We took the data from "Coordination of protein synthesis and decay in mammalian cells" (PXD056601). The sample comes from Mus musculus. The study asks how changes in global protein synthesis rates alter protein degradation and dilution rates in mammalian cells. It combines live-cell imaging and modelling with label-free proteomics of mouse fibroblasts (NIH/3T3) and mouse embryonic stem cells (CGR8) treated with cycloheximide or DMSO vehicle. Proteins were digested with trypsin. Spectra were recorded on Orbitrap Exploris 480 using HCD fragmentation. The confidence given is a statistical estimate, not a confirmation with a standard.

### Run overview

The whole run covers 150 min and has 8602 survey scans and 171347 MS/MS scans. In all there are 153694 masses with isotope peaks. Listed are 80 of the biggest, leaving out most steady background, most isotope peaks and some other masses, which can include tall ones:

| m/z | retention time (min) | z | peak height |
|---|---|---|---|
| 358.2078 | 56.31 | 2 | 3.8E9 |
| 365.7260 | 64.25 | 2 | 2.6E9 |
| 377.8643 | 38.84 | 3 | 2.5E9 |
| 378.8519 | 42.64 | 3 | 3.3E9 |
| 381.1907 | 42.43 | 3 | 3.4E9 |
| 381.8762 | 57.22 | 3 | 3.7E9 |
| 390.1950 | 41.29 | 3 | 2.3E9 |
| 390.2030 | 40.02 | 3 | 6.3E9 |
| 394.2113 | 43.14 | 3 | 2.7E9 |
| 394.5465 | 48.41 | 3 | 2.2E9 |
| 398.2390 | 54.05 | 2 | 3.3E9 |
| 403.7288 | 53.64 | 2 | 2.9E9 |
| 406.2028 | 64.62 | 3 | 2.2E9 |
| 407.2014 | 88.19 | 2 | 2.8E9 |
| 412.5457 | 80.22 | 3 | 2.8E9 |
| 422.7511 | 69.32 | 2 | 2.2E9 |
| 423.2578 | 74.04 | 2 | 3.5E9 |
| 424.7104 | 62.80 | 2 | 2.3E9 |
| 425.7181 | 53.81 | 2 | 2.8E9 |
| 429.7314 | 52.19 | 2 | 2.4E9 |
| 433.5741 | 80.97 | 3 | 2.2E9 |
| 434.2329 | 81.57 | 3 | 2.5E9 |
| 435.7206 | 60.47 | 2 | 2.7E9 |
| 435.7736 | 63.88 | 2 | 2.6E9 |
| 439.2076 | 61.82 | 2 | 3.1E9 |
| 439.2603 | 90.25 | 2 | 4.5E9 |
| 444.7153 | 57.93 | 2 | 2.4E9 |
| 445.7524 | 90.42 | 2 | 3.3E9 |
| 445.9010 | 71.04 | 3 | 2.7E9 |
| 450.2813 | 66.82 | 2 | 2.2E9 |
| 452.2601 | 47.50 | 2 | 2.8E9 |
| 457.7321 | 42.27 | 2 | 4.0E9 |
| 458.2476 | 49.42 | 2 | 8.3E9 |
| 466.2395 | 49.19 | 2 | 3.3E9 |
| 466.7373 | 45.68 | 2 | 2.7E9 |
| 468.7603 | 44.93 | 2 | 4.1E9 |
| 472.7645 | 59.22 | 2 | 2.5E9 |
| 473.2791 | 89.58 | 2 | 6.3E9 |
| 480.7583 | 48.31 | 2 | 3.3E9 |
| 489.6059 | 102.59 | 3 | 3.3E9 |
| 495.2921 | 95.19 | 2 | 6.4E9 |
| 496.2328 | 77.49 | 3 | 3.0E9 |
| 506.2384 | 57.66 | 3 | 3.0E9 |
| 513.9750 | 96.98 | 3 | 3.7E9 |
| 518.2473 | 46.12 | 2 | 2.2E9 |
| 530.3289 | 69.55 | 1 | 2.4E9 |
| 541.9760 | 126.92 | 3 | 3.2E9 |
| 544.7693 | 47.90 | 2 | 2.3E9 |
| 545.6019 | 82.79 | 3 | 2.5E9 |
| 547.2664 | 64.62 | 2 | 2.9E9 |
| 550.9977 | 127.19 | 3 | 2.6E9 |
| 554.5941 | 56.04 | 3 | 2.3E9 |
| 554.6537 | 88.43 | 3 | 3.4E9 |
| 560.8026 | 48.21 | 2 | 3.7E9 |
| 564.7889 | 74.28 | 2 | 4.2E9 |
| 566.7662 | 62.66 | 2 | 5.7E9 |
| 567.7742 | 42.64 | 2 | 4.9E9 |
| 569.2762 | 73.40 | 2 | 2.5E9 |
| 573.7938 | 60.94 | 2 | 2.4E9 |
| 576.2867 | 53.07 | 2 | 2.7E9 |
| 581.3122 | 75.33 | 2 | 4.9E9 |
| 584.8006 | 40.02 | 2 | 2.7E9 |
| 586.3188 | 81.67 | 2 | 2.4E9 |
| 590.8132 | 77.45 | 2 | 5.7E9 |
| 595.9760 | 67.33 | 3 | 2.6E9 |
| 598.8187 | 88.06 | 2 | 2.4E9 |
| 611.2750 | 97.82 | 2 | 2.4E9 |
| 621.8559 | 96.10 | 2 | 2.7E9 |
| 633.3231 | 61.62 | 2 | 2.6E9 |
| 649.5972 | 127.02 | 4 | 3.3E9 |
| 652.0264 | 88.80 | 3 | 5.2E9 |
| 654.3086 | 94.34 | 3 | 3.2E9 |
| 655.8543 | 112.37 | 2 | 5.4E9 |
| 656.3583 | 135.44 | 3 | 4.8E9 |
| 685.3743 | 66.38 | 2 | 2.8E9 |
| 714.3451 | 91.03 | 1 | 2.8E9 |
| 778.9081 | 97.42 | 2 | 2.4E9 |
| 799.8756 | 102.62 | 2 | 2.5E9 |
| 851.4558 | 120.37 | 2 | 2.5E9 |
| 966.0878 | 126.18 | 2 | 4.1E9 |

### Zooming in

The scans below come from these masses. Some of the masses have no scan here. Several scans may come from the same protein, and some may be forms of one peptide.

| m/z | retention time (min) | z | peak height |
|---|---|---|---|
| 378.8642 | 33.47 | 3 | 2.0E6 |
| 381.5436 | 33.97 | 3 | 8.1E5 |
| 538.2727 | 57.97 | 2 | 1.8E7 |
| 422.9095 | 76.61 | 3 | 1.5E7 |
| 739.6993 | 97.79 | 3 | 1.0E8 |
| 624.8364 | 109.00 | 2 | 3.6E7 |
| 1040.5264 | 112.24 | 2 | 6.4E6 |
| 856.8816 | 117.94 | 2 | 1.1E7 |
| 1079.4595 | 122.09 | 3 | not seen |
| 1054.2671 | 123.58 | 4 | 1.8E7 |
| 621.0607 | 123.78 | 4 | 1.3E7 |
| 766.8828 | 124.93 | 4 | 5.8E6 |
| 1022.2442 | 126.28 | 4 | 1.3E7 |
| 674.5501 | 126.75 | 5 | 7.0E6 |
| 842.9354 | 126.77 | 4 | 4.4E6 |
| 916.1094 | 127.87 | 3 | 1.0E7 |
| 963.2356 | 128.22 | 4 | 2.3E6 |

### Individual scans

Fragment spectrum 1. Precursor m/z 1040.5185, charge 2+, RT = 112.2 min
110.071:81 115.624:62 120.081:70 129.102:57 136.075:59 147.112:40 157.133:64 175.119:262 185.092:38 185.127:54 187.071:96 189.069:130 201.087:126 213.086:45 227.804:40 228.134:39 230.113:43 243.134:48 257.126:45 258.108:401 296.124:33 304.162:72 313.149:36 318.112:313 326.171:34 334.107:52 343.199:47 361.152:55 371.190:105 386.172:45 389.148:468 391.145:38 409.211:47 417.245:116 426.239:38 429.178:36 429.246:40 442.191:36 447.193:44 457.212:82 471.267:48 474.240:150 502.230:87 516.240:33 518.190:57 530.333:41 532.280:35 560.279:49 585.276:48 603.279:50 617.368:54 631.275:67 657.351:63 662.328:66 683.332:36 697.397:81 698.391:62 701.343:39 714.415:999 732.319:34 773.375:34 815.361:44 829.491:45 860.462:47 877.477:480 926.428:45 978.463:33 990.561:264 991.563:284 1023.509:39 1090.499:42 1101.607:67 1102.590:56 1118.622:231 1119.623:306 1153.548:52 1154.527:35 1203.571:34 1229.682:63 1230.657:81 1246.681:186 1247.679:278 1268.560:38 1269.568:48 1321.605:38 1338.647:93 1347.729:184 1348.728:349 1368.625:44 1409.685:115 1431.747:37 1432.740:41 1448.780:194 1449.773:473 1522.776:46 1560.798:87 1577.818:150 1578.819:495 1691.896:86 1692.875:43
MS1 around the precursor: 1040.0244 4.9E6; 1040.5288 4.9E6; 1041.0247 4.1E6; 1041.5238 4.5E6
Peptide matches:
1. MGEAIETTQ[Deamidated]QLYPSLLER | 0.70
2. MGEAIETTQQ[Deamidated]LYPSLLER | 0.25
Source protein: Ran-binding protein 9 (Ranbp9, P69566)
Identified fragments (first sequence):
- imm Y, 136.075
- internal-AI-CO, 157.133
- y1, 175.119
- internal-PS, 185.092
- internal-AI, 185.127
- internal-GE, 187.071
- b2, 189.069
- internal-EA, 201.087
- internal-Q[Deamidated]Q-CO, 230.113
- internal-IE, 243.134
- internal-Q[Deamidated]Q, 258.108
- y2, 304.162
- b3, 318.112
- a4, 361.152
- internal-Q[Deamidated]QL, 371.190
- b4, 389.148
- y3, 417.245
- a5, 474.240
- b5, 502.230
- y4, 530.333
- a6, 603.279
- y5, 617.368
- b6, 631.275
- y6-NH3, 697.397
- y6, 714.415
- b7, 732.319
- b8-H2O, 815.361
- y7-NH3, 860.462
- y7, 877.477
- y8, 990.561
- y8 13C, 991.563
- y9-NH3, 1101.607
- y9, 1118.622
- y9 13C, 1119.623
- b11, 1203.571
- y10, 1247.679
- y11, 1348.728
- y12-H2O, 1431.747
- y12-NH3, 1432.740
- y12, 1449.773
- y13-H2O, 1560.798
- y13, 1578.819
- y14, 1691.896

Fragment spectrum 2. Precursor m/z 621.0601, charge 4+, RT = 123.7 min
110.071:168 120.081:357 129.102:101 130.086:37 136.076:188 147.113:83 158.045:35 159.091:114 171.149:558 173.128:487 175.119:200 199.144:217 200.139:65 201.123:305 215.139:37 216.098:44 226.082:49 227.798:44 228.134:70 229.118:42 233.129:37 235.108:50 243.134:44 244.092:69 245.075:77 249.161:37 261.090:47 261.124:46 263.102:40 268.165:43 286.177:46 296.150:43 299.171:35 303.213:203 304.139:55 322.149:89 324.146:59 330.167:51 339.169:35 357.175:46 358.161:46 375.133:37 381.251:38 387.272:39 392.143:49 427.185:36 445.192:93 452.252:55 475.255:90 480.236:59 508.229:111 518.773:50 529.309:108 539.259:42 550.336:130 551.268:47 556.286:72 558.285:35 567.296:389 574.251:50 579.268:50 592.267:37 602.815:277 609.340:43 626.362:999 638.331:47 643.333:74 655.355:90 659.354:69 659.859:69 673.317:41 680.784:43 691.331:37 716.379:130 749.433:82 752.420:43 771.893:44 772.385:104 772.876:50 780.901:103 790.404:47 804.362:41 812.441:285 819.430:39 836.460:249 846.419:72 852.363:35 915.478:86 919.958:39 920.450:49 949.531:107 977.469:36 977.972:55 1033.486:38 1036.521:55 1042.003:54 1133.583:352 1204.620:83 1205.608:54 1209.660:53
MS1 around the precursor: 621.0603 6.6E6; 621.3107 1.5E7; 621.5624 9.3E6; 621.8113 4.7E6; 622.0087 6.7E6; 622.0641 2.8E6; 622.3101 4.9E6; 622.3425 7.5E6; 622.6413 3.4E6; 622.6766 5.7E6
Peptide matches:
1. VVSLEDFMENLAPSHWPPEKR | 0.99
Source protein: GDP-fucose protein O-fucosyltransferase 1 (Pofut1, Q91ZW2)
Identified fragments:
- imm H, 110.071
- imm F, 120.081
- imm W, 159.091
- a2, 171.149
- internal-SL-CO, 173.128
- y1, 175.119
- b2, 199.144
- internal-NL-CO, 200.139
- internal-SL, 201.123
- internal-LE-CO, 215.139
- internal-EN-CO, 216.098
- internal-EN-H2O, 226.082
- internal-NL, 228.134
- internal-DF-CO, 235.108
- internal-LE, 243.134
- internal-EN, 244.092
- internal-ED, 245.075
- internal-ME, 261.090
- internal-DF, 263.102
- b3-H2O, 268.165
- b3, 286.177
- internal-HW-CO, 296.150
- internal-NLA, 299.171
- y2, 303.213
- internal-PSH-H2O, 304.139
- internal-PSH, 322.149
- internal-HW, 324.146
- internal-SLE, 330.167
- internal-ENL, 357.175
- internal-LED, 358.161
- internal-MEN, 375.133
- b4-H2O, 381.251
- internal-EDF, 392.143
- internal-SLED, 445.192
- internal-PPEK, 452.252
- y7^2, 475.255
- internal-PSHW, 508.229
- y8^2, 518.773
- y4, 529.309
- y9-H2O^2, 558.285
- y9^2, 567.296
- y10^2, 602.815
- y5-NH3, 609.340
- y5, 626.362
- b6, 643.333
- y11^2, 659.354
- y11^2 13C, 659.859
- y12^2, 716.379
- y13-H2O^2, 771.893
- b7-H2O, 772.385
- y13^2, 780.901
- b7, 790.404
- y6, 812.441
- y14^2, 846.419
- y15^2, 919.958
- y16^2, 977.469
- y16^2 13C, 977.972
- y17-NH3^2, 1033.486
- y8, 1036.521
- y9, 1133.583
- y10, 1204.620
Probably co-isolated: VGVWNVPYISQAYVIR [z=3] - y3 387.272, y4 550.336, b5 556.286, b6 655.355, y6 749.433, y7 836.460, b8 915.478, y10 1209.660

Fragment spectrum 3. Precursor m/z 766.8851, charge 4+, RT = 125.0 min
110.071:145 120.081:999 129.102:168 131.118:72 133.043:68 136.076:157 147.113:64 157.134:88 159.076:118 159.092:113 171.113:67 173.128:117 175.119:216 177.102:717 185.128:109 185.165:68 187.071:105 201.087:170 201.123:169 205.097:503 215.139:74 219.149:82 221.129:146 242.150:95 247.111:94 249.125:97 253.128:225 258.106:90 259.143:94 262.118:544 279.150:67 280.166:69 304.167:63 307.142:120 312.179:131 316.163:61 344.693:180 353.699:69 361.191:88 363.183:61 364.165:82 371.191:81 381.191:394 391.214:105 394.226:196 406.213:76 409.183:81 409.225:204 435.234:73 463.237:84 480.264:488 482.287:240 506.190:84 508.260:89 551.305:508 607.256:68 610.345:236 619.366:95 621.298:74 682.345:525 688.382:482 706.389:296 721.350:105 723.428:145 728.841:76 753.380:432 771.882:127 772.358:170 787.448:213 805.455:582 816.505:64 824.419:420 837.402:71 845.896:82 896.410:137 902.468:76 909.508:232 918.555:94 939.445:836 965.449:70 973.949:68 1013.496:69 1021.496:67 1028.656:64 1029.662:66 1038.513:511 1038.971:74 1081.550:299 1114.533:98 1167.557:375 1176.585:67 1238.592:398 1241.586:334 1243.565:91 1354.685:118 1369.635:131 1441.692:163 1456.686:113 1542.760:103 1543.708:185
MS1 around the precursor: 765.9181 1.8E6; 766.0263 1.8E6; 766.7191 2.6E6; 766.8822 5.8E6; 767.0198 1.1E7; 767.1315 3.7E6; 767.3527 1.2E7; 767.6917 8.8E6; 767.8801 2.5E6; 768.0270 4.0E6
Peptide matches:
1. HGLTPLSVIAEDGTMTSLC[Carbamidomethyl]GDWLQGLHR | 0.90
Source protein: Valine--tRNA ligase, mitochondrial (Vars2, Q3U2A8)
Identified fragments:
- imm H, 110.071
- imm C(cam), 133.043
- imm W, 159.092
- y1, 175.119
- y2, 312.179
- b7-H2O^2, 344.693
- b7^2, 353.699
- y9^3, 361.191
- b4-H2O, 391.214
- b8-H2O^2, 394.226
- b4, 409.225
- y4, 482.287
- y5, 610.345
- b6, 619.366
- y10^2, 621.298
- b7-H2O, 688.382
- b7, 706.389
- y12^2, 721.350
- y6, 723.428
- y13^2, 771.882
- b8-H2O, 787.448
- b8, 805.455
- y14^2, 837.402
- y7, 909.508
- b9, 918.555
- y17-NH3^2, 965.449
- y17^2, 973.949
- y9, 1081.550
- y10, 1241.586
- y11, 1354.685
- y12, 1441.692
- y13, 1542.760

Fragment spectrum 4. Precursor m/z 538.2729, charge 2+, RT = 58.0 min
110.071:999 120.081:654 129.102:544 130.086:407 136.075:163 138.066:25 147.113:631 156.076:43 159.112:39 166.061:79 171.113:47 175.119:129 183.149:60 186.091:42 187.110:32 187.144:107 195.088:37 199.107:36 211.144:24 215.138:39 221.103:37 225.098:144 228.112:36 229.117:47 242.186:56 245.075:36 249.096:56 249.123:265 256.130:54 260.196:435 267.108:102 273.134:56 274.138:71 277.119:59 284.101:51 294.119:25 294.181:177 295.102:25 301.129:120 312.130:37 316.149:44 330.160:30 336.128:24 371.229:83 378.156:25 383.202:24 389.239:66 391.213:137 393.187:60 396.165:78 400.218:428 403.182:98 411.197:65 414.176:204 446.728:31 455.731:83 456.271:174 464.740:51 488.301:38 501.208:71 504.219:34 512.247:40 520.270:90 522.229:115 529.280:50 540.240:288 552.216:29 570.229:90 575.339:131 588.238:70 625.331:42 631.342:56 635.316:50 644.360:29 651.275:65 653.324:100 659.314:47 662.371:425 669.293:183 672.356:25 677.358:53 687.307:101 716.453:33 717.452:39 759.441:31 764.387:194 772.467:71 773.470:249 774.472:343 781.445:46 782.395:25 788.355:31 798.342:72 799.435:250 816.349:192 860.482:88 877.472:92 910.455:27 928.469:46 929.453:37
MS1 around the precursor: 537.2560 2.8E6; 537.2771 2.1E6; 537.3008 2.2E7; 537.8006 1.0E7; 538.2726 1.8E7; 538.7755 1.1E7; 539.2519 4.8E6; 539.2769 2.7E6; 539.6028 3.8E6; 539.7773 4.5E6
Peptide matches:
1. FEHSSVELK | 0.99
Source protein: S-formylglutathione hydrolase (Esd, Q9R0P3)
Identified fragments:
- imm H, 110.071
- imm F, 120.081
- y1-H2O, 129.102
- y1-NH3, 130.086
- y1, 147.113
- internal-HS, 225.098
- internal-VE, 229.117
- y2-H2O, 242.186
- internal-EH-H2O, 249.096
- a2, 249.123
- internal-SSV-H2O, 256.130
- y2, 260.196
- internal-EH, 267.108
- internal-SSV, 274.138
- b2, 277.119
- internal-HSS-H2O, 294.119
- internal-HSS, 312.130
- internal-SVE, 316.149
- y3-H2O, 371.229
- y3, 389.239
- y7-H2O^2, 391.213
- b3-H2O, 396.165
- y7^2, 400.218
- internal-SSVE, 403.182
- internal-HSSV, 411.197
- b3, 414.176
- y8-H2O^2, 455.731
- y8^2, 464.740
- y4, 488.301
- b4, 501.208
- b5-H2O, 570.229
- y5, 575.339
- b5, 588.238
- y6-H2O, 644.360
- a6, 659.314
- y6, 662.371
- b6-H2O, 669.293
- b6, 687.307
- y7-NH3, 782.395
- a7, 788.355
- b7-H2O, 798.342
- y7, 799.435
- b7, 816.349
- y8-H2O, 910.455
- y8, 928.469

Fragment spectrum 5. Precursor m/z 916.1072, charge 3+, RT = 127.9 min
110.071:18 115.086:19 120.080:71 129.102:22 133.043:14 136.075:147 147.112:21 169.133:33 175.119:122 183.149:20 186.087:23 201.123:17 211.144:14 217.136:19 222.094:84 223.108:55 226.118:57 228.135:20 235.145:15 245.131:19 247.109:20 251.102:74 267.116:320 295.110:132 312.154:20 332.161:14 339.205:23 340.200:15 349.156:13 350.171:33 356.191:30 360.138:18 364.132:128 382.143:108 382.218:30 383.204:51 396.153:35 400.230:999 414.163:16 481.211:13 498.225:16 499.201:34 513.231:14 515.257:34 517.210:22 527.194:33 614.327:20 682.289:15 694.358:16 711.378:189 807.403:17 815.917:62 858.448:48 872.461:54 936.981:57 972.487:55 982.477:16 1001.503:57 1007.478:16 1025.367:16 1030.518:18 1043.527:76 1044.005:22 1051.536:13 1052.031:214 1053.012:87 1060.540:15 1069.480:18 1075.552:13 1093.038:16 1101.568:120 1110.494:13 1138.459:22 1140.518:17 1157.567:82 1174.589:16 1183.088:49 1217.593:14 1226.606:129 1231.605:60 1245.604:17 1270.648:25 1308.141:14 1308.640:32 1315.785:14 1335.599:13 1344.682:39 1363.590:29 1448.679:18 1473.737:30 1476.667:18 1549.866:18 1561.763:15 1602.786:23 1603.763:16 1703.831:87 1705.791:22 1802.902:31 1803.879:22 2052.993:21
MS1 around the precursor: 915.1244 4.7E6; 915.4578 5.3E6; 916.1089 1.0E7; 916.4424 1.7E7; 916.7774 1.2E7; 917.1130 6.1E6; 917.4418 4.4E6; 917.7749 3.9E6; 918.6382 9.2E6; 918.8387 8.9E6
Peptide matches: unassigned

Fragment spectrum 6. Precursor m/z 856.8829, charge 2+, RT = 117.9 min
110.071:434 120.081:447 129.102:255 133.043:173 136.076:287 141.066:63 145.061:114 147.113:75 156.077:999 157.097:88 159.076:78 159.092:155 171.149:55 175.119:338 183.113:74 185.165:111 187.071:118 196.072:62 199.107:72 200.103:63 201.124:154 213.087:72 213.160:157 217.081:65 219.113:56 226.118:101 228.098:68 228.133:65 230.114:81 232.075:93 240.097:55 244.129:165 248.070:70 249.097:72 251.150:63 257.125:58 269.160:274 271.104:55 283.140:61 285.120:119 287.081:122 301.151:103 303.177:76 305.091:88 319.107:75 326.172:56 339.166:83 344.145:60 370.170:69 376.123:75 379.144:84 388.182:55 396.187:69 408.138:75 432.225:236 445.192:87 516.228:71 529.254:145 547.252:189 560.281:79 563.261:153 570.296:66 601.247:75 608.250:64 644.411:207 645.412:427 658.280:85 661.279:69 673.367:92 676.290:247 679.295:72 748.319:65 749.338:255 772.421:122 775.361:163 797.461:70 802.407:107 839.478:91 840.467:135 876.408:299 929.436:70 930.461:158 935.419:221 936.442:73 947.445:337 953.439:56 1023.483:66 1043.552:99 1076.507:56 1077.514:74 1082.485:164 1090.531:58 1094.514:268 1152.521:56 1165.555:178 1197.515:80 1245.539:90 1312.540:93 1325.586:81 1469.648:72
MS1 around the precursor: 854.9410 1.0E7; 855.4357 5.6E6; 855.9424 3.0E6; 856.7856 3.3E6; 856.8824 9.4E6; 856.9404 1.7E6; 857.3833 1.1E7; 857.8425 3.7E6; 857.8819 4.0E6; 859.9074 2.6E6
Peptide matches:
1. SGVGSC[Carbamidomethyl]AFATVEDYLH | 0.99
Source protein: Ran-binding protein 9 (Ranbp9, P69566)
Identified fragments:
- imm H, 110.071
- imm F, 120.081
- internal-GV-CO, 129.102
- imm C(cam), 133.043
- imm Y, 136.076
- b2, 145.061
- y1, 156.077
- internal-GV, 157.097
- internal-TV-H2O, 183.113
- internal-TV, 201.124
- internal-AF, 219.113
- b3-H2O, 226.118
- internal-C[Carbamidomethyl]A, 232.075
- b3, 244.129
- internal-SC[Carbamidomethyl], 248.070
- y2-H2O, 251.150
- y2, 269.160
- b4-H2O, 283.140
- internal-GSC[Carbamidomethyl]-H2O, 287.081
- b4, 301.151
- internal-GSC[Carbamidomethyl], 305.091
- internal-SC[Carbamidomethyl]A, 319.107
- internal-VED, 344.145
- b5-H2O, 370.170
- internal-C[Carbamidomethyl]AF, 379.144
- b5, 388.182
- internal-EDY, 408.138
- y3, 432.225
- internal-TVED, 445.192
- y4, 547.252
- y5-H2O, 658.280
- y5, 676.290
- y6, 775.361
- y7, 876.408
- y8-H2O, 929.436
- y8, 947.445
- y9-H2O, 1076.507
- y9-H2O 13C, 1077.514
- y9, 1094.514
- y10, 1165.555
- y11, 1325.586
- y13, 1469.648
Probably co-isolated: VLVTQQQVAQAETQLQELQEQR [z=3] - y1 175.119, b2 213.160, y2 303.177, y4 560.281, y6 802.407, y7 930.461, y8 1043.552

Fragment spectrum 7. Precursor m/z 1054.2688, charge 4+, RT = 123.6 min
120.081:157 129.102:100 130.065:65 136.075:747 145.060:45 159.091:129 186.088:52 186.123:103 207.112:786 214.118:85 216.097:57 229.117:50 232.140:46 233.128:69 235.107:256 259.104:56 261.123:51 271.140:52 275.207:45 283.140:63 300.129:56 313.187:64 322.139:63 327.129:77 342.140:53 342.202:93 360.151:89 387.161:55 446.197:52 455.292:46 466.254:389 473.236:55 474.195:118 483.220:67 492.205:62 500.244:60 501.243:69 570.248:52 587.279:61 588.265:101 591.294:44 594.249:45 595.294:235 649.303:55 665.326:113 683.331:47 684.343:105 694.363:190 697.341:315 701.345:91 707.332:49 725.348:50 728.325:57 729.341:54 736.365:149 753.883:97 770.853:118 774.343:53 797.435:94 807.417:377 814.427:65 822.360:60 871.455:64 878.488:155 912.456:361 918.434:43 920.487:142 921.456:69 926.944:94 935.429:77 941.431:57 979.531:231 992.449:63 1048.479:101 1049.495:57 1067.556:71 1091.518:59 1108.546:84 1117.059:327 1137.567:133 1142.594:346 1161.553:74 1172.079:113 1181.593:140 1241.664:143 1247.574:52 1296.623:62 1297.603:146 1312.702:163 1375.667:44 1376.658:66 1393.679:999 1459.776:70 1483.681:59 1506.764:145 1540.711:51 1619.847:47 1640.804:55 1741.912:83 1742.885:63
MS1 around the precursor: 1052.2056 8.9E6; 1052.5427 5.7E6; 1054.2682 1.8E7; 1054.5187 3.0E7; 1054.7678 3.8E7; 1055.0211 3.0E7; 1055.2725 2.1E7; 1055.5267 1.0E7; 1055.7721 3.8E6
Peptide matches:
1. ALQAYHLDPQC[Carbamidomethyl]WGVNVQPYSGSPANFAVYTALVEPHGR via the M+1 peak | 0.85
2. AYSGSQIDILIDQGKDDEFLSNGQLLPDNFIAAC[Carbamidomethyl]TEKK | 0.05
Identified fragments (first sequence):
- imm F, 120.081
- imm Y, 136.075
- internal-SG, 145.060
- imm W, 159.091
- internal-AN, 186.088
- internal-VN-CO, 186.123
- internal-AY-CO, 207.112
- internal-VN, 214.118
- internal-LD, 229.117
- y2, 232.140
- internal-PY-CO, 233.128
- internal-AY, 235.107
- internal-PY, 261.123
- internal-GVN, 271.140
- internal-PAN, 283.140
- b3, 313.187
- internal-LVE, 342.202
- y4, 466.254
- internal-PYSGS, 492.205
- internal-PANFA, 501.243
- y5, 595.294
- b11^2, 649.303
- b6, 684.343
- y6, 694.363
- b13^2, 770.853
- b7, 797.435
- y16^2, 871.455
- y8, 878.488
- b8, 912.456
- b16-NH3^2, 918.434
- b16^2, 926.944
- y9, 979.531
- y21-NH3^2, 1108.546
- y21^2, 1117.059
- b10, 1137.567
- y10, 1142.594
- y22-H2O^2, 1172.079
- y11, 1241.664
- b11, 1297.603
- y12, 1312.702
- y13, 1459.776
- b12, 1483.681
- b13, 1540.711
- y16, 1741.912

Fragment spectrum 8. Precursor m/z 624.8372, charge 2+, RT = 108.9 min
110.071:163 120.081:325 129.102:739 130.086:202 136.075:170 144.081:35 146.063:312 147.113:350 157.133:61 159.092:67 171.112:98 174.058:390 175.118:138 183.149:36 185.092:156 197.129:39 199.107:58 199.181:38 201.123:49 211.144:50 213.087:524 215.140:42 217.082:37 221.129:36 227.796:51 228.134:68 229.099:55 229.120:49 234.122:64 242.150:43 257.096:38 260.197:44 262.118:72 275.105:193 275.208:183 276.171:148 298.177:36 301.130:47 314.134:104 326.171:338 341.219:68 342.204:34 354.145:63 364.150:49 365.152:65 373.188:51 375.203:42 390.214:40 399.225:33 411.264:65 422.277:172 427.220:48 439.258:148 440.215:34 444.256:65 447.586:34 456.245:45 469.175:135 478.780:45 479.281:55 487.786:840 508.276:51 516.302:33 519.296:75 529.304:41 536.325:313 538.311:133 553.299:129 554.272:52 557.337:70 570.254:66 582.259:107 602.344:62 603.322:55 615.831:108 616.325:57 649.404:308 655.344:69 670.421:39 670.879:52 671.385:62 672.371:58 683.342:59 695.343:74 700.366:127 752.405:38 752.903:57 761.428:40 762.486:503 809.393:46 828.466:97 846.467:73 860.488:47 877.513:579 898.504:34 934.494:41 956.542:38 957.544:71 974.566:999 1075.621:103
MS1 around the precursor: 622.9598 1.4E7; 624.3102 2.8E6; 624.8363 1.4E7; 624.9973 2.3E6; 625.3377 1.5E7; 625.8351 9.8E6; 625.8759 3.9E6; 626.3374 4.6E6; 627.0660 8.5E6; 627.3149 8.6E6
Peptide matches:
1. [Acetyl]-MTPDLLNFKK | 0.99
Source protein: Myosin phosphatase Rho-interacting protein (Mprip, P97434) (or a close relative)
Identified fragments:
- imm F, 120.081
- y1-H2O, 129.102
- y1-NH3, 130.086
- a1, 146.063
- y1, 147.113
- internal-TP-CO, 171.112
- b1, 174.058
- internal-PD-CO, 185.092
- internal-TP, 199.107
- internal-DL-CO, 201.123
- internal-PD, 213.087
- internal-LN, 228.134
- internal-DL, 229.120
- internal-NF-CO, 234.122
- b2-H2O, 257.096
- internal-NF, 262.118
- b2, 275.105
- y2, 275.208
- internal-FK, 276.171
- internal-TPD, 314.134
- internal-PDL, 326.171
- internal-LLN, 341.219
- internal-DLL, 342.204
- b3-H2O, 354.145
- internal-LNF, 375.203
- internal-NFK, 390.214
- y3, 422.277
- internal-TPDL, 427.220
- y7^2, 439.258
- internal-DLLN, 456.245
- b4-H2O, 469.175
- y8-H2O^2, 478.780
- y8^2, 487.786
- y4-NH3, 519.296
- y9-H2O^2, 529.304
- y9^2, 538.311
- internal-PDLLN, 553.299
- b5-H2O, 582.259
- precursor-H2O^2, 615.831
- precursor-NH3^2, 616.325
- y5, 649.404
- b6-H2O, 695.343
- internal-PDLLNF, 700.366
- y6, 762.486
- b7-H2O, 809.393
- y7-NH3, 860.488
- y7, 877.513
- y8-NH3, 957.544
- y8, 974.566
- y9, 1075.621

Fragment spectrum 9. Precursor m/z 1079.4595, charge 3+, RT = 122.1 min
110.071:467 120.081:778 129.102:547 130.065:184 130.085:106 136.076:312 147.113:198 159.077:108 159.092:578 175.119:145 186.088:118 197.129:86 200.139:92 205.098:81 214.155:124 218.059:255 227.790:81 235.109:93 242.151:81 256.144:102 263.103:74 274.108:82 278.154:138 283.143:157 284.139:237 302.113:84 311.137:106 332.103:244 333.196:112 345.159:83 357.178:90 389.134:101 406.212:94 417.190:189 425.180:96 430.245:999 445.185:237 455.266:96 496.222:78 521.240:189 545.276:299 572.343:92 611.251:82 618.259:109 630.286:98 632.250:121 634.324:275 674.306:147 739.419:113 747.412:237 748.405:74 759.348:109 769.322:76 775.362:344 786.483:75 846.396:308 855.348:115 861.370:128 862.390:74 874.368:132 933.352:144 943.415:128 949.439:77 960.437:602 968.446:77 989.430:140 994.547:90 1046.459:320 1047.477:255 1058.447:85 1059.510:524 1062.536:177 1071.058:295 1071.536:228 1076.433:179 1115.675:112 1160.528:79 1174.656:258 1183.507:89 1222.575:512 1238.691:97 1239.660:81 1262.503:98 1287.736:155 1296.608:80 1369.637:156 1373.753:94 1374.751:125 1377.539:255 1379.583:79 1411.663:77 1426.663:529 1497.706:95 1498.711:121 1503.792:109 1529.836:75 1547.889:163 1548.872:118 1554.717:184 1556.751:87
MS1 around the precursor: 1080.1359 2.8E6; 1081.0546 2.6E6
Peptide matches:
1. GC[Carbamidomethyl]NIKGEDDSWDFGTGAGFYVNATEDPWK | 0.90
Source protein: S-formylglutathione hydrolase (Esd, Q9R0P3)
Identified fragments:
- imm F, 120.081
- y1-H2O, 129.102
- y1-NH3, 130.085
- imm Y, 136.076
- y1, 147.113
- internal-GT, 159.077
- imm W, 159.092
- internal-NA, 186.088
- internal-FG, 205.098
- b2, 218.059
- internal-DF-CO, 235.109
- internal-PW-CO, 256.144
- internal-DF, 263.103
- internal-FY-CO, 283.143
- internal-PW, 284.139
- internal-WD, 302.113
- internal-FY, 311.137
- b3, 332.103
- y2, 333.196
- a4, 417.190
- y3, 430.245
- b4, 445.185
- y4, 545.276
- y5, 674.306
- b7, 759.348
- y6, 775.362
- y7, 846.396
- b8, 874.368
- y8-NH3, 943.415
- y8, 960.437
- y9, 1059.510
- b10, 1076.433
- y10, 1222.575
- b11, 1262.503
- y11, 1369.637
- b12, 1377.539
- y12, 1426.663
- y13, 1497.706
- y13 13C, 1498.711
- y14, 1554.717

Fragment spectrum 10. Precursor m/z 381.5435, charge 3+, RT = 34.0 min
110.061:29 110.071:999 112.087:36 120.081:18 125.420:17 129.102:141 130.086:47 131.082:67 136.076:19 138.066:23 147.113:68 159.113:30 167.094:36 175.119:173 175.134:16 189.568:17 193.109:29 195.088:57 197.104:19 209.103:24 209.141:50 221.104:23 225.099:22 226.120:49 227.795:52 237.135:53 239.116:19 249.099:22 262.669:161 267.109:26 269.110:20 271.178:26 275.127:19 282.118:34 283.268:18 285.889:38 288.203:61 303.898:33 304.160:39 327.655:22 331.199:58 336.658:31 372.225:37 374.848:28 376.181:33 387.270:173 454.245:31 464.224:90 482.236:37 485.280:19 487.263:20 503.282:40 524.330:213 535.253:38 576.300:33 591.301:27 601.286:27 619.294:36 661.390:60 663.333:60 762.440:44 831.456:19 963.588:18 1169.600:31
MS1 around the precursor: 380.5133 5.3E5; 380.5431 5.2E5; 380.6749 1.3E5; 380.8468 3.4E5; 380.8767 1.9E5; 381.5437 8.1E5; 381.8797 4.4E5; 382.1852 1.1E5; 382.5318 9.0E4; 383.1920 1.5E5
Peptide matches:
1. HGSVTHHVLR | 0.99
Source protein: Probable helicase senataxin (Setx, A2AKX3)
Identified fragments:
- imm H, 110.071
- imm R-NH3, 112.087
- a2, 167.094
- y1, 175.119
- b2, 195.088
- internal-HV-CO, 209.141
- internal-TH-H2O, 221.104
- internal-HV, 237.135
- internal-TH, 239.116
- y4^2, 262.669
- y2-NH3, 271.178
- internal-HH, 275.127
- b3, 282.118
- y2, 288.203
- y5^2, 331.199
- y3, 387.270
- b5-H2O, 464.224
- b5, 482.236
- y9^2, 503.282
- y4, 524.330
- a6, 591.301
- b6-H2O, 601.286
- b6, 619.294
- y5, 661.390
- y6, 762.440

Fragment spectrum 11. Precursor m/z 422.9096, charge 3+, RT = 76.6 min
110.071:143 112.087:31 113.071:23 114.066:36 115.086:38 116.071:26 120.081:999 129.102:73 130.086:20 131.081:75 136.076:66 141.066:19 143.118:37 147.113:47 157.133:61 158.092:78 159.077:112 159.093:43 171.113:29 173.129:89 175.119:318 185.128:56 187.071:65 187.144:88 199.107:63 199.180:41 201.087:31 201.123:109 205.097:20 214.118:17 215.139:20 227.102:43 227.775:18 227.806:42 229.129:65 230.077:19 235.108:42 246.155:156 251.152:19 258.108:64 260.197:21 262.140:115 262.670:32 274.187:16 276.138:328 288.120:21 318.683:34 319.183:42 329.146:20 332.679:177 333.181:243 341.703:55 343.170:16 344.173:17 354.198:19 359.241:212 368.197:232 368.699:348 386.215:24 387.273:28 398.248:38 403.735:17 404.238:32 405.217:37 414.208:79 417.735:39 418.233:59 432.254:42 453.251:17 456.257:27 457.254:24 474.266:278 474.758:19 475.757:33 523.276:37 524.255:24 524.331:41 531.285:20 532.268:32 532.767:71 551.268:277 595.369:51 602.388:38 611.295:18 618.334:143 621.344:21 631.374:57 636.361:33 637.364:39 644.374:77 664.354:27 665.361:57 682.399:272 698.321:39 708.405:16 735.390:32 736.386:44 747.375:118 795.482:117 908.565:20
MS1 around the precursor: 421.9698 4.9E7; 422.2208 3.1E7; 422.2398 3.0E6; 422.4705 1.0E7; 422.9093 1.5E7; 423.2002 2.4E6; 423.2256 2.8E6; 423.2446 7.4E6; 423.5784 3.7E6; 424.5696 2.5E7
Peptide matches:
1. TGEALISAHLVR | 0.99
Source protein: GDP-fucose protein O-fucosyltransferase 1 (Pofut1, Q91ZW2)
Identified fragments:
- imm H, 110.071
- imm R-NH3, 112.087
- a2, 131.081
- b2-H2O, 141.066
- y1-NH3, 158.092
- b2, 159.077
- y1, 175.119
- y4^2, 262.670
- y2, 274.187
- b3, 288.120
- y6^2, 341.703
- y3, 387.273
- y7^2, 398.248
- y4, 524.331
- y5, 595.369
- y6, 682.399
- y7, 795.482
- y8, 908.565

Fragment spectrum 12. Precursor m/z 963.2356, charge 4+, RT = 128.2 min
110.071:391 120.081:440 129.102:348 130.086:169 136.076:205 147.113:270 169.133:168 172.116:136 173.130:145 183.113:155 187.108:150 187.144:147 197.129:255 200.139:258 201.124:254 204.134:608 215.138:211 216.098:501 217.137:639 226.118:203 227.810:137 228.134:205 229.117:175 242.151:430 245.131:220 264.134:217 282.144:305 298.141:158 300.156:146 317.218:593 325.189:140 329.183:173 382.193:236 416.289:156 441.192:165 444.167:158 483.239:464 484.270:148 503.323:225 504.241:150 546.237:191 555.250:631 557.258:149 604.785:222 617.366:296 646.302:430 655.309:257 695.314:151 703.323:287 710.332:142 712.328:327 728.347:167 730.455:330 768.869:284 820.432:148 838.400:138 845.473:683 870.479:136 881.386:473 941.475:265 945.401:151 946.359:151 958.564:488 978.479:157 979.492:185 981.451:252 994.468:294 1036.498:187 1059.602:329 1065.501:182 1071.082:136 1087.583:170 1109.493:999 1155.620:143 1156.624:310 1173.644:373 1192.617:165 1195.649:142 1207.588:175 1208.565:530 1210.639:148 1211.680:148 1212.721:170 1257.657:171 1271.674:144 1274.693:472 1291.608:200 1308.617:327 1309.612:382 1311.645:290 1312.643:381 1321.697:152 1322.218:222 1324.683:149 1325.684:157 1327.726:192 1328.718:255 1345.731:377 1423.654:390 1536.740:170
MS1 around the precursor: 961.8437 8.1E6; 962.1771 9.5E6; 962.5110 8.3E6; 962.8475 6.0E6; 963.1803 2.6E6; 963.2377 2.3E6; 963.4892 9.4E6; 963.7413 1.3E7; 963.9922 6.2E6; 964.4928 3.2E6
Peptide matches:
1. MIHTPDADLDVTNILQADEPTTLATNTLDLNSVLGK | 0.99
Source protein: Aminoacyl tRNA synthase complex-interacting multifunctional protein 2 (Aimp2, Q8R010)
Identified fragments:
- imm H, 110.071
- y1-H2O, 129.102
- y1-NH3, 130.086
- y1, 147.113
- internal-VT-CO, 173.130
- internal-VT-H2O, 183.113
- y2-NH3, 187.108
- internal-TL-CO, 187.144
- internal-TL-H2O, 197.129
- internal-NI-CO, 200.139
- internal-VT, 201.124
- y2, 204.134
- internal-TL, 215.138
- internal-TN, 216.098
- a2, 217.137
- internal-NI, 228.134
- internal-DL, 229.117
- internal-LQ, 242.151
- b2, 245.131
- internal-ADL, 300.156
- y3, 317.218
- internal-TNI, 329.183
- b3, 382.193
- y4, 416.289
- b8^2, 441.192
- b4, 483.239
- y5, 503.323
- b10-H2O^2, 546.237
- b10^2, 555.250
- b11^2, 604.785
- y6, 617.366
- b12-H2O^2, 646.302
- b12^2, 655.309
- b6, 695.314
- b13-H2O^2, 703.323
- b13^2, 712.328
- y7, 730.455
- b14^2, 768.869
- y8, 845.473
- y17-H2O^2, 870.479
- b8, 881.386
- y9, 958.564
- b9, 994.468
- y10, 1059.602
- b10, 1109.493
- y11-NH3, 1156.624
- y11, 1173.644
- b11, 1208.565
- y12-NH3, 1257.657
- y12, 1274.693
- b12-H2O, 1291.608
- b12, 1309.612
- y25^2, 1321.697
- y13-H2O, 1327.726
- y13-NH3, 1328.718
- y13, 1345.731
- b13, 1423.654
- b14, 1536.740

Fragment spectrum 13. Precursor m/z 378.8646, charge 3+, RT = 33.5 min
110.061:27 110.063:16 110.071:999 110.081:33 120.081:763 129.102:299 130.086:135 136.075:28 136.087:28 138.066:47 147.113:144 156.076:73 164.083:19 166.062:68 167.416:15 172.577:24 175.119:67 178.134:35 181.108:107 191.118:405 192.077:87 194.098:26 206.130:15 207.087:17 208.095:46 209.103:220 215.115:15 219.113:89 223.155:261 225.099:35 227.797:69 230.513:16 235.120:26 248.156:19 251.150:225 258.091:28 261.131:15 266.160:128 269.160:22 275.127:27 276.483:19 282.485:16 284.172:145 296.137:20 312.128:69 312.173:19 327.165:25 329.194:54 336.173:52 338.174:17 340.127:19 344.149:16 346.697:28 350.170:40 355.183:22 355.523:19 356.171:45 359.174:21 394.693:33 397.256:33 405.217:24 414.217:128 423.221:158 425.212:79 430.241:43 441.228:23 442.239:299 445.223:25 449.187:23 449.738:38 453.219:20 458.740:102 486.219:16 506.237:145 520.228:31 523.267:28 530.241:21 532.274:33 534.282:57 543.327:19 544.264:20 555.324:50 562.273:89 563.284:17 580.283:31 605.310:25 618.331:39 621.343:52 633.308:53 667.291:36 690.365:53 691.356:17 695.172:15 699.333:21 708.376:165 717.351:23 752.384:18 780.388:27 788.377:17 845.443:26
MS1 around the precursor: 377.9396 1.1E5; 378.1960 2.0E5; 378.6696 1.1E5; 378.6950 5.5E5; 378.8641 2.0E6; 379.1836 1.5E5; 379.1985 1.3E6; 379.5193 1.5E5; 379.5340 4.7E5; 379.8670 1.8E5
Peptide matches:
1. AFAHSSHLHK | 0.99
Source protein: Novel KRAB box and zinc finger, C2H2 type domain containing protein (Gm4631, A2ART4)
Identified fragments:
- imm H, 110.071
- imm F, 120.081
- y1-H2O, 129.102
- y1-NH3, 130.086
- y1, 147.113
- internal-AH-CO, 181.108
- a2, 191.118
- internal-HS-H2O, 207.087
- internal-AH, 209.103
- b2, 219.113
- internal-HL-CO, 223.155
- internal-HS, 225.099
- internal-HL, 251.150
- y2-H2O, 266.160
- y7^3, 282.485
- y2, 284.172
- internal-AHS, 296.137
- internal-HSS, 312.128
- y9^3, 355.183
- internal-FAH, 356.171
- y3, 397.256
- y7-H2O^2, 414.217
- y7^2, 423.221
- internal-SSHL, 425.212
- internal-HSSH, 449.187
- y8-H2O^2, 449.738
- y8^2, 458.740
- y9-H2O^2, 523.267
- y9^2, 532.274
- y5, 621.343
- y6-H2O, 690.365
- y6-NH3, 691.356
- y6, 708.376
- y7, 845.443

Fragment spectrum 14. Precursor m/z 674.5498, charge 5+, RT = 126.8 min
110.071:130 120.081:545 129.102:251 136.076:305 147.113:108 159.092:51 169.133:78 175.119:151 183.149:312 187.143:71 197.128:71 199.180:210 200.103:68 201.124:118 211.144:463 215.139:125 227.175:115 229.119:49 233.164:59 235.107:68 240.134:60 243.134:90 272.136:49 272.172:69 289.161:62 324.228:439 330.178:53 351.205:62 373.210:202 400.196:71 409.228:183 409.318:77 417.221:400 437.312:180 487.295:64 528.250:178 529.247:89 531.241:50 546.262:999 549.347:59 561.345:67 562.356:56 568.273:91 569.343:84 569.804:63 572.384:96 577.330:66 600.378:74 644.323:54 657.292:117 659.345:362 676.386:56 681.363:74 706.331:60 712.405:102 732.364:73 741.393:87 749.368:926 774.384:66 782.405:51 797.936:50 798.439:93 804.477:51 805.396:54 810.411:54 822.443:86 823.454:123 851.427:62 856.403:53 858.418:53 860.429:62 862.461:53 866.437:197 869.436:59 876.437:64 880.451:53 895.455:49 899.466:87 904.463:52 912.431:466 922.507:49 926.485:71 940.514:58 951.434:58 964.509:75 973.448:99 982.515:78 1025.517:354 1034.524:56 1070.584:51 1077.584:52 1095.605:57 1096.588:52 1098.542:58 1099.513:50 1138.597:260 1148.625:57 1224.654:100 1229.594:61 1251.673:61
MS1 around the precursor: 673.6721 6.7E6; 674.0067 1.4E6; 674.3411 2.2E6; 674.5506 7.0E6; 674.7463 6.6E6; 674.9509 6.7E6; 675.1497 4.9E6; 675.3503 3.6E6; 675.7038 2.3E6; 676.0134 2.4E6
Peptide matches:
1. LSTHELTSLLEKELEQSQKEASDLLEQNR | 0.99
Source protein: Myosin phosphatase Rho-interacting protein (Mprip, P97434)
Identified fragments:
- imm H, 110.071
- y1, 175.119
- b2, 201.124
- y2-NH3, 272.136
- y2, 289.161
- y5^2, 330.178
- y3-NH3, 400.196
- y3, 417.221
- y4-H2O, 528.250
- y4, 546.262
- b5, 568.273
- y5, 659.345
- b6, 681.363
- b13^2, 741.393
- b7, 782.405
- b14^2, 797.936
- b14^2 13C, 798.439
- b8-H2O, 851.427
- b15^2, 862.461
- b23^3, 866.437
- b8, 869.436
- b16^2, 926.485
- b9-H2O, 964.509
- b9, 982.515
- b18-NH3^2, 1025.517
- b10, 1095.605
- b11, 1224.654

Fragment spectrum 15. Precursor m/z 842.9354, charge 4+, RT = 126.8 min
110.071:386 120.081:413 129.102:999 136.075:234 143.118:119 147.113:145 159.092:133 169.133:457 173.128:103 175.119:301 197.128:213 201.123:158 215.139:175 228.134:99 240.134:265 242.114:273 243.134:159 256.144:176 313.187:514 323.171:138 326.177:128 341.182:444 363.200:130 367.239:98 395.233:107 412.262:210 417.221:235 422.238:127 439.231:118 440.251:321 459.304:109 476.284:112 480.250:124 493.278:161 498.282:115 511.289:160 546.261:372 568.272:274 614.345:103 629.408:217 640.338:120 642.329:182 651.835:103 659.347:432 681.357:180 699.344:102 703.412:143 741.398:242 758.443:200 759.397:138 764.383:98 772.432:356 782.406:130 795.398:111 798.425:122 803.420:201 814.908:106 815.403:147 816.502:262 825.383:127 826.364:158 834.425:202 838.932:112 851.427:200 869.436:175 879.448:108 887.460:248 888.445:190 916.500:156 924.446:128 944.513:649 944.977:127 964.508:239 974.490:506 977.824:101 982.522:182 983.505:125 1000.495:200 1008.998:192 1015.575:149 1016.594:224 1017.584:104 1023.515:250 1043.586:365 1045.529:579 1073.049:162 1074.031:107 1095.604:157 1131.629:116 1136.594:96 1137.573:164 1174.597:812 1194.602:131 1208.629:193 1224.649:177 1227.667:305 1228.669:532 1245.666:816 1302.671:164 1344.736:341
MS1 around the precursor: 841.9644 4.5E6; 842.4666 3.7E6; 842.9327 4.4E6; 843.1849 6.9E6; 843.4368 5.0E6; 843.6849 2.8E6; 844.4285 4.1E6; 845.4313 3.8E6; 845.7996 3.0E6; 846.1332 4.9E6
The same neutral mass as scan 14, in a different charge state and at about the same time. The peaks in common include scan 14's b9, b10, b11, b13^2, y1, y3, y4 and y5.
Peptide matches:
1. LSTHELTSLLEKELEQSQKEASDLLEQNR | 0.99
Source protein: Myosin phosphatase Rho-interacting protein (Mprip, P97434)
Identified fragments:
- imm H, 110.071
- a2, 173.128
- y1, 175.119
- b2, 201.123
- b6^2, 341.182
- y3, 417.221
- b4, 439.231
- y4, 546.261
- b5, 568.272
- y11^2, 651.835
- y5, 659.347
- b6, 681.357
- b13^2, 741.398
- y6, 772.432
- b7, 782.406
- b8-H2O, 851.427
- b8, 869.436
- y7, 887.460
- b9-H2O, 964.508
- y8, 974.490
- b9, 982.522
- y17^2, 1008.998
- y9, 1045.529
- y18^2, 1073.049
- b10, 1095.604
- y19^2, 1137.573
- b11, 1224.649
- y11, 1302.671

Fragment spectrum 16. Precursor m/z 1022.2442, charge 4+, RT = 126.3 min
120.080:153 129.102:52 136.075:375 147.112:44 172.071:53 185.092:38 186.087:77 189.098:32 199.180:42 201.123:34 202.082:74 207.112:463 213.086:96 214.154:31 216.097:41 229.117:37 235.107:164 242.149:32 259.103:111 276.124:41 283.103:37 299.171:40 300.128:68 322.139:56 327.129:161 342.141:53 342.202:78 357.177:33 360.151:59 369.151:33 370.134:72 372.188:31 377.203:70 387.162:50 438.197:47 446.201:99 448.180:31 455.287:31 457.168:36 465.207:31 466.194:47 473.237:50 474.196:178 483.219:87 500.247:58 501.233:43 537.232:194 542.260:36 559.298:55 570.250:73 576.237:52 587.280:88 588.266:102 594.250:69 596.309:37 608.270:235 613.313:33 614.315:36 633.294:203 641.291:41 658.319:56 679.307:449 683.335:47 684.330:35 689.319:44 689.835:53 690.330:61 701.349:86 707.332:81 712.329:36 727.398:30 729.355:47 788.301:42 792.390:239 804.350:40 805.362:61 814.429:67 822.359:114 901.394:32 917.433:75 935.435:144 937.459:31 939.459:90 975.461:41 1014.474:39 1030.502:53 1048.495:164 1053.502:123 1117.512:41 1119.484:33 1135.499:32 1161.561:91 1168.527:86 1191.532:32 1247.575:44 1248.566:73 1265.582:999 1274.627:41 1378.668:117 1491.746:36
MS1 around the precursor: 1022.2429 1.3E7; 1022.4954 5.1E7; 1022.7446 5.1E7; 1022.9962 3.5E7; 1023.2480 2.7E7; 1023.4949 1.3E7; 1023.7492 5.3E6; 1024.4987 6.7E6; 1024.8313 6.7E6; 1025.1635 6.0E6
Peptide matches:
1. AYSGSQIDILIDQGKDDEFLSNGQLLPDNFIAAC[Carbamidomethyl]TEK | 0.99
Source protein: S-formylglutathione hydrolase (Esd, Q9R0P3)
Identified fragments:
- imm F, 120.080
- y1-H2O, 129.102
- imm Y, 136.075
- y1, 147.112
- internal-NG, 172.071
- internal-PD-CO, 185.092
- internal-QG, 186.087
- internal-LS, 201.123
- internal-SN, 202.082
- a2, 207.112
- internal-PD, 213.086
- internal-QI-CO, 214.154
- internal-SQ, 216.097
- internal-ID, 229.117
- b2, 235.107
- internal-QI, 242.149
- internal-SNG, 259.103
- internal-GQL, 299.171
- internal-NGQ, 300.128
- b3, 322.139
- internal-PDN, 327.129
- internal-IDI, 342.202
- internal-QID, 357.177
- internal-SGSQ, 360.151
- internal-LSNG, 372.188
- y3, 377.203
- internal-SNGQ, 387.162
- a5, 438.197
- b5-H2O, 448.180
- internal-IDIL, 455.287
- b5, 466.194
- internal-PDNF, 474.196
- y4, 537.232
- b6-H2O, 576.237
- internal-PDNFI, 587.280
- b6, 594.250
- y5, 608.270
- y11^2, 633.294
- internal-PDNFIA, 658.319
- y6, 679.307
- b7-H2O, 689.319
- y12^2, 689.835
- y12^2 13C, 690.330
- b7, 707.332
- y7, 792.390
- b8-H2O, 804.350
- b8, 822.359
- b9-H2O, 917.433
- y8, 939.459
- b19^2, 1048.495
- y9, 1053.502
- y10, 1168.527
- y11-H2O, 1247.575
- y11, 1265.582
- y12, 1378.668
- y13, 1491.746

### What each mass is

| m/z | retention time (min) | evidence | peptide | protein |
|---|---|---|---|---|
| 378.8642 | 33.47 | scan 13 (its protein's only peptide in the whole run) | AFAHSSHLHK | Novel KRAB box and zinc finger, C2H2 type domain containing protein (A2ART4) (rests on one peptide) |
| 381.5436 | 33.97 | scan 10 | HGSVTHHVLR | Setx |
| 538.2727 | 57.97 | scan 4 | FEHSSVELK | Esd |
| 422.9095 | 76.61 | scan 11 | TGEALISAHLVR | Pofut1 |
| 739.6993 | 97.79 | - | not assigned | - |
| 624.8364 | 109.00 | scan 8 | [Acetyl]-MTPDLLNFKK | Mprip (or a close relative) |
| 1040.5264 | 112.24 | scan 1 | MGEAIETTQ[Deamidated]QLYPSLLER (site uncertain) | Ranbp9 |
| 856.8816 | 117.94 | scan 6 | SGVGSC[Carbamidomethyl]AFATVEDYLH | Ranbp9 |
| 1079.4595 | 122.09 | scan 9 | GC[Carbamidomethyl]NIKGEDDSWDFGTGAGFYVNATEDPWK | Esd |
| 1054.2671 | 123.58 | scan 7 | ALQAYHLDPQC[Carbamidomethyl]WGVNVQPYSGSPANFAVYTALVEPHGR via the M+1 peak | - |
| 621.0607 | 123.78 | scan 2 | VVSLEDFMENLAPSHWPPEKR | Pofut1 |
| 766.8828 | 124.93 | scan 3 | HGLTPLSVIAEDGTMTSLC[Carbamidomethyl]GDWLQGLHR | Vars2 |
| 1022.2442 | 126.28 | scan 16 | AYSGSQIDILIDQGKDDEFLSNGQLLPDNFIAAC[Carbamidomethyl]TEK | Esd |
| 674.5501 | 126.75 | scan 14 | LSTHELTSLLEKELEQSQKEASDLLEQNR | Mprip |
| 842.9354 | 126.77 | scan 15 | LSTHELTSLLEKELEQSQKEASDLLEQNR | Mprip |
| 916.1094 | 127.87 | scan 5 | not assigned | - |
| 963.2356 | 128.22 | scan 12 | MIHTPDADLDVTNILQADEPTTLATNTLDLNSVLGK | Aimp2 |

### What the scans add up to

- Scans 1 and 6: 2 peptides of Ran-binding protein 9 (Ranbp9, P69566). These scans cover residues 344-361 and 638-653 of its 653 residues.
- Scans 2 and 11: 2 peptides of GDP-fucose protein O-fucosyltransferase 1 (Pofut1, Q91ZW2). These scans cover residues 107-127 and 226-237 of its 393 residues.
- Scans 4, 9 and 16: 3 peptides of S-formylglutathione hydrolase (Esd, Q9R0P3). These scans cover residues 19-27, 87-115 and 210-246 of its 282 residues.
- Scans 8, 14 and 15: 2 peptides of Myosin phosphatase Rho-interacting protein (Mprip, P97434). These scans cover residues 381-390 and 669-697 of its 1024 residues. 1 of the peptides could also come from a close relative.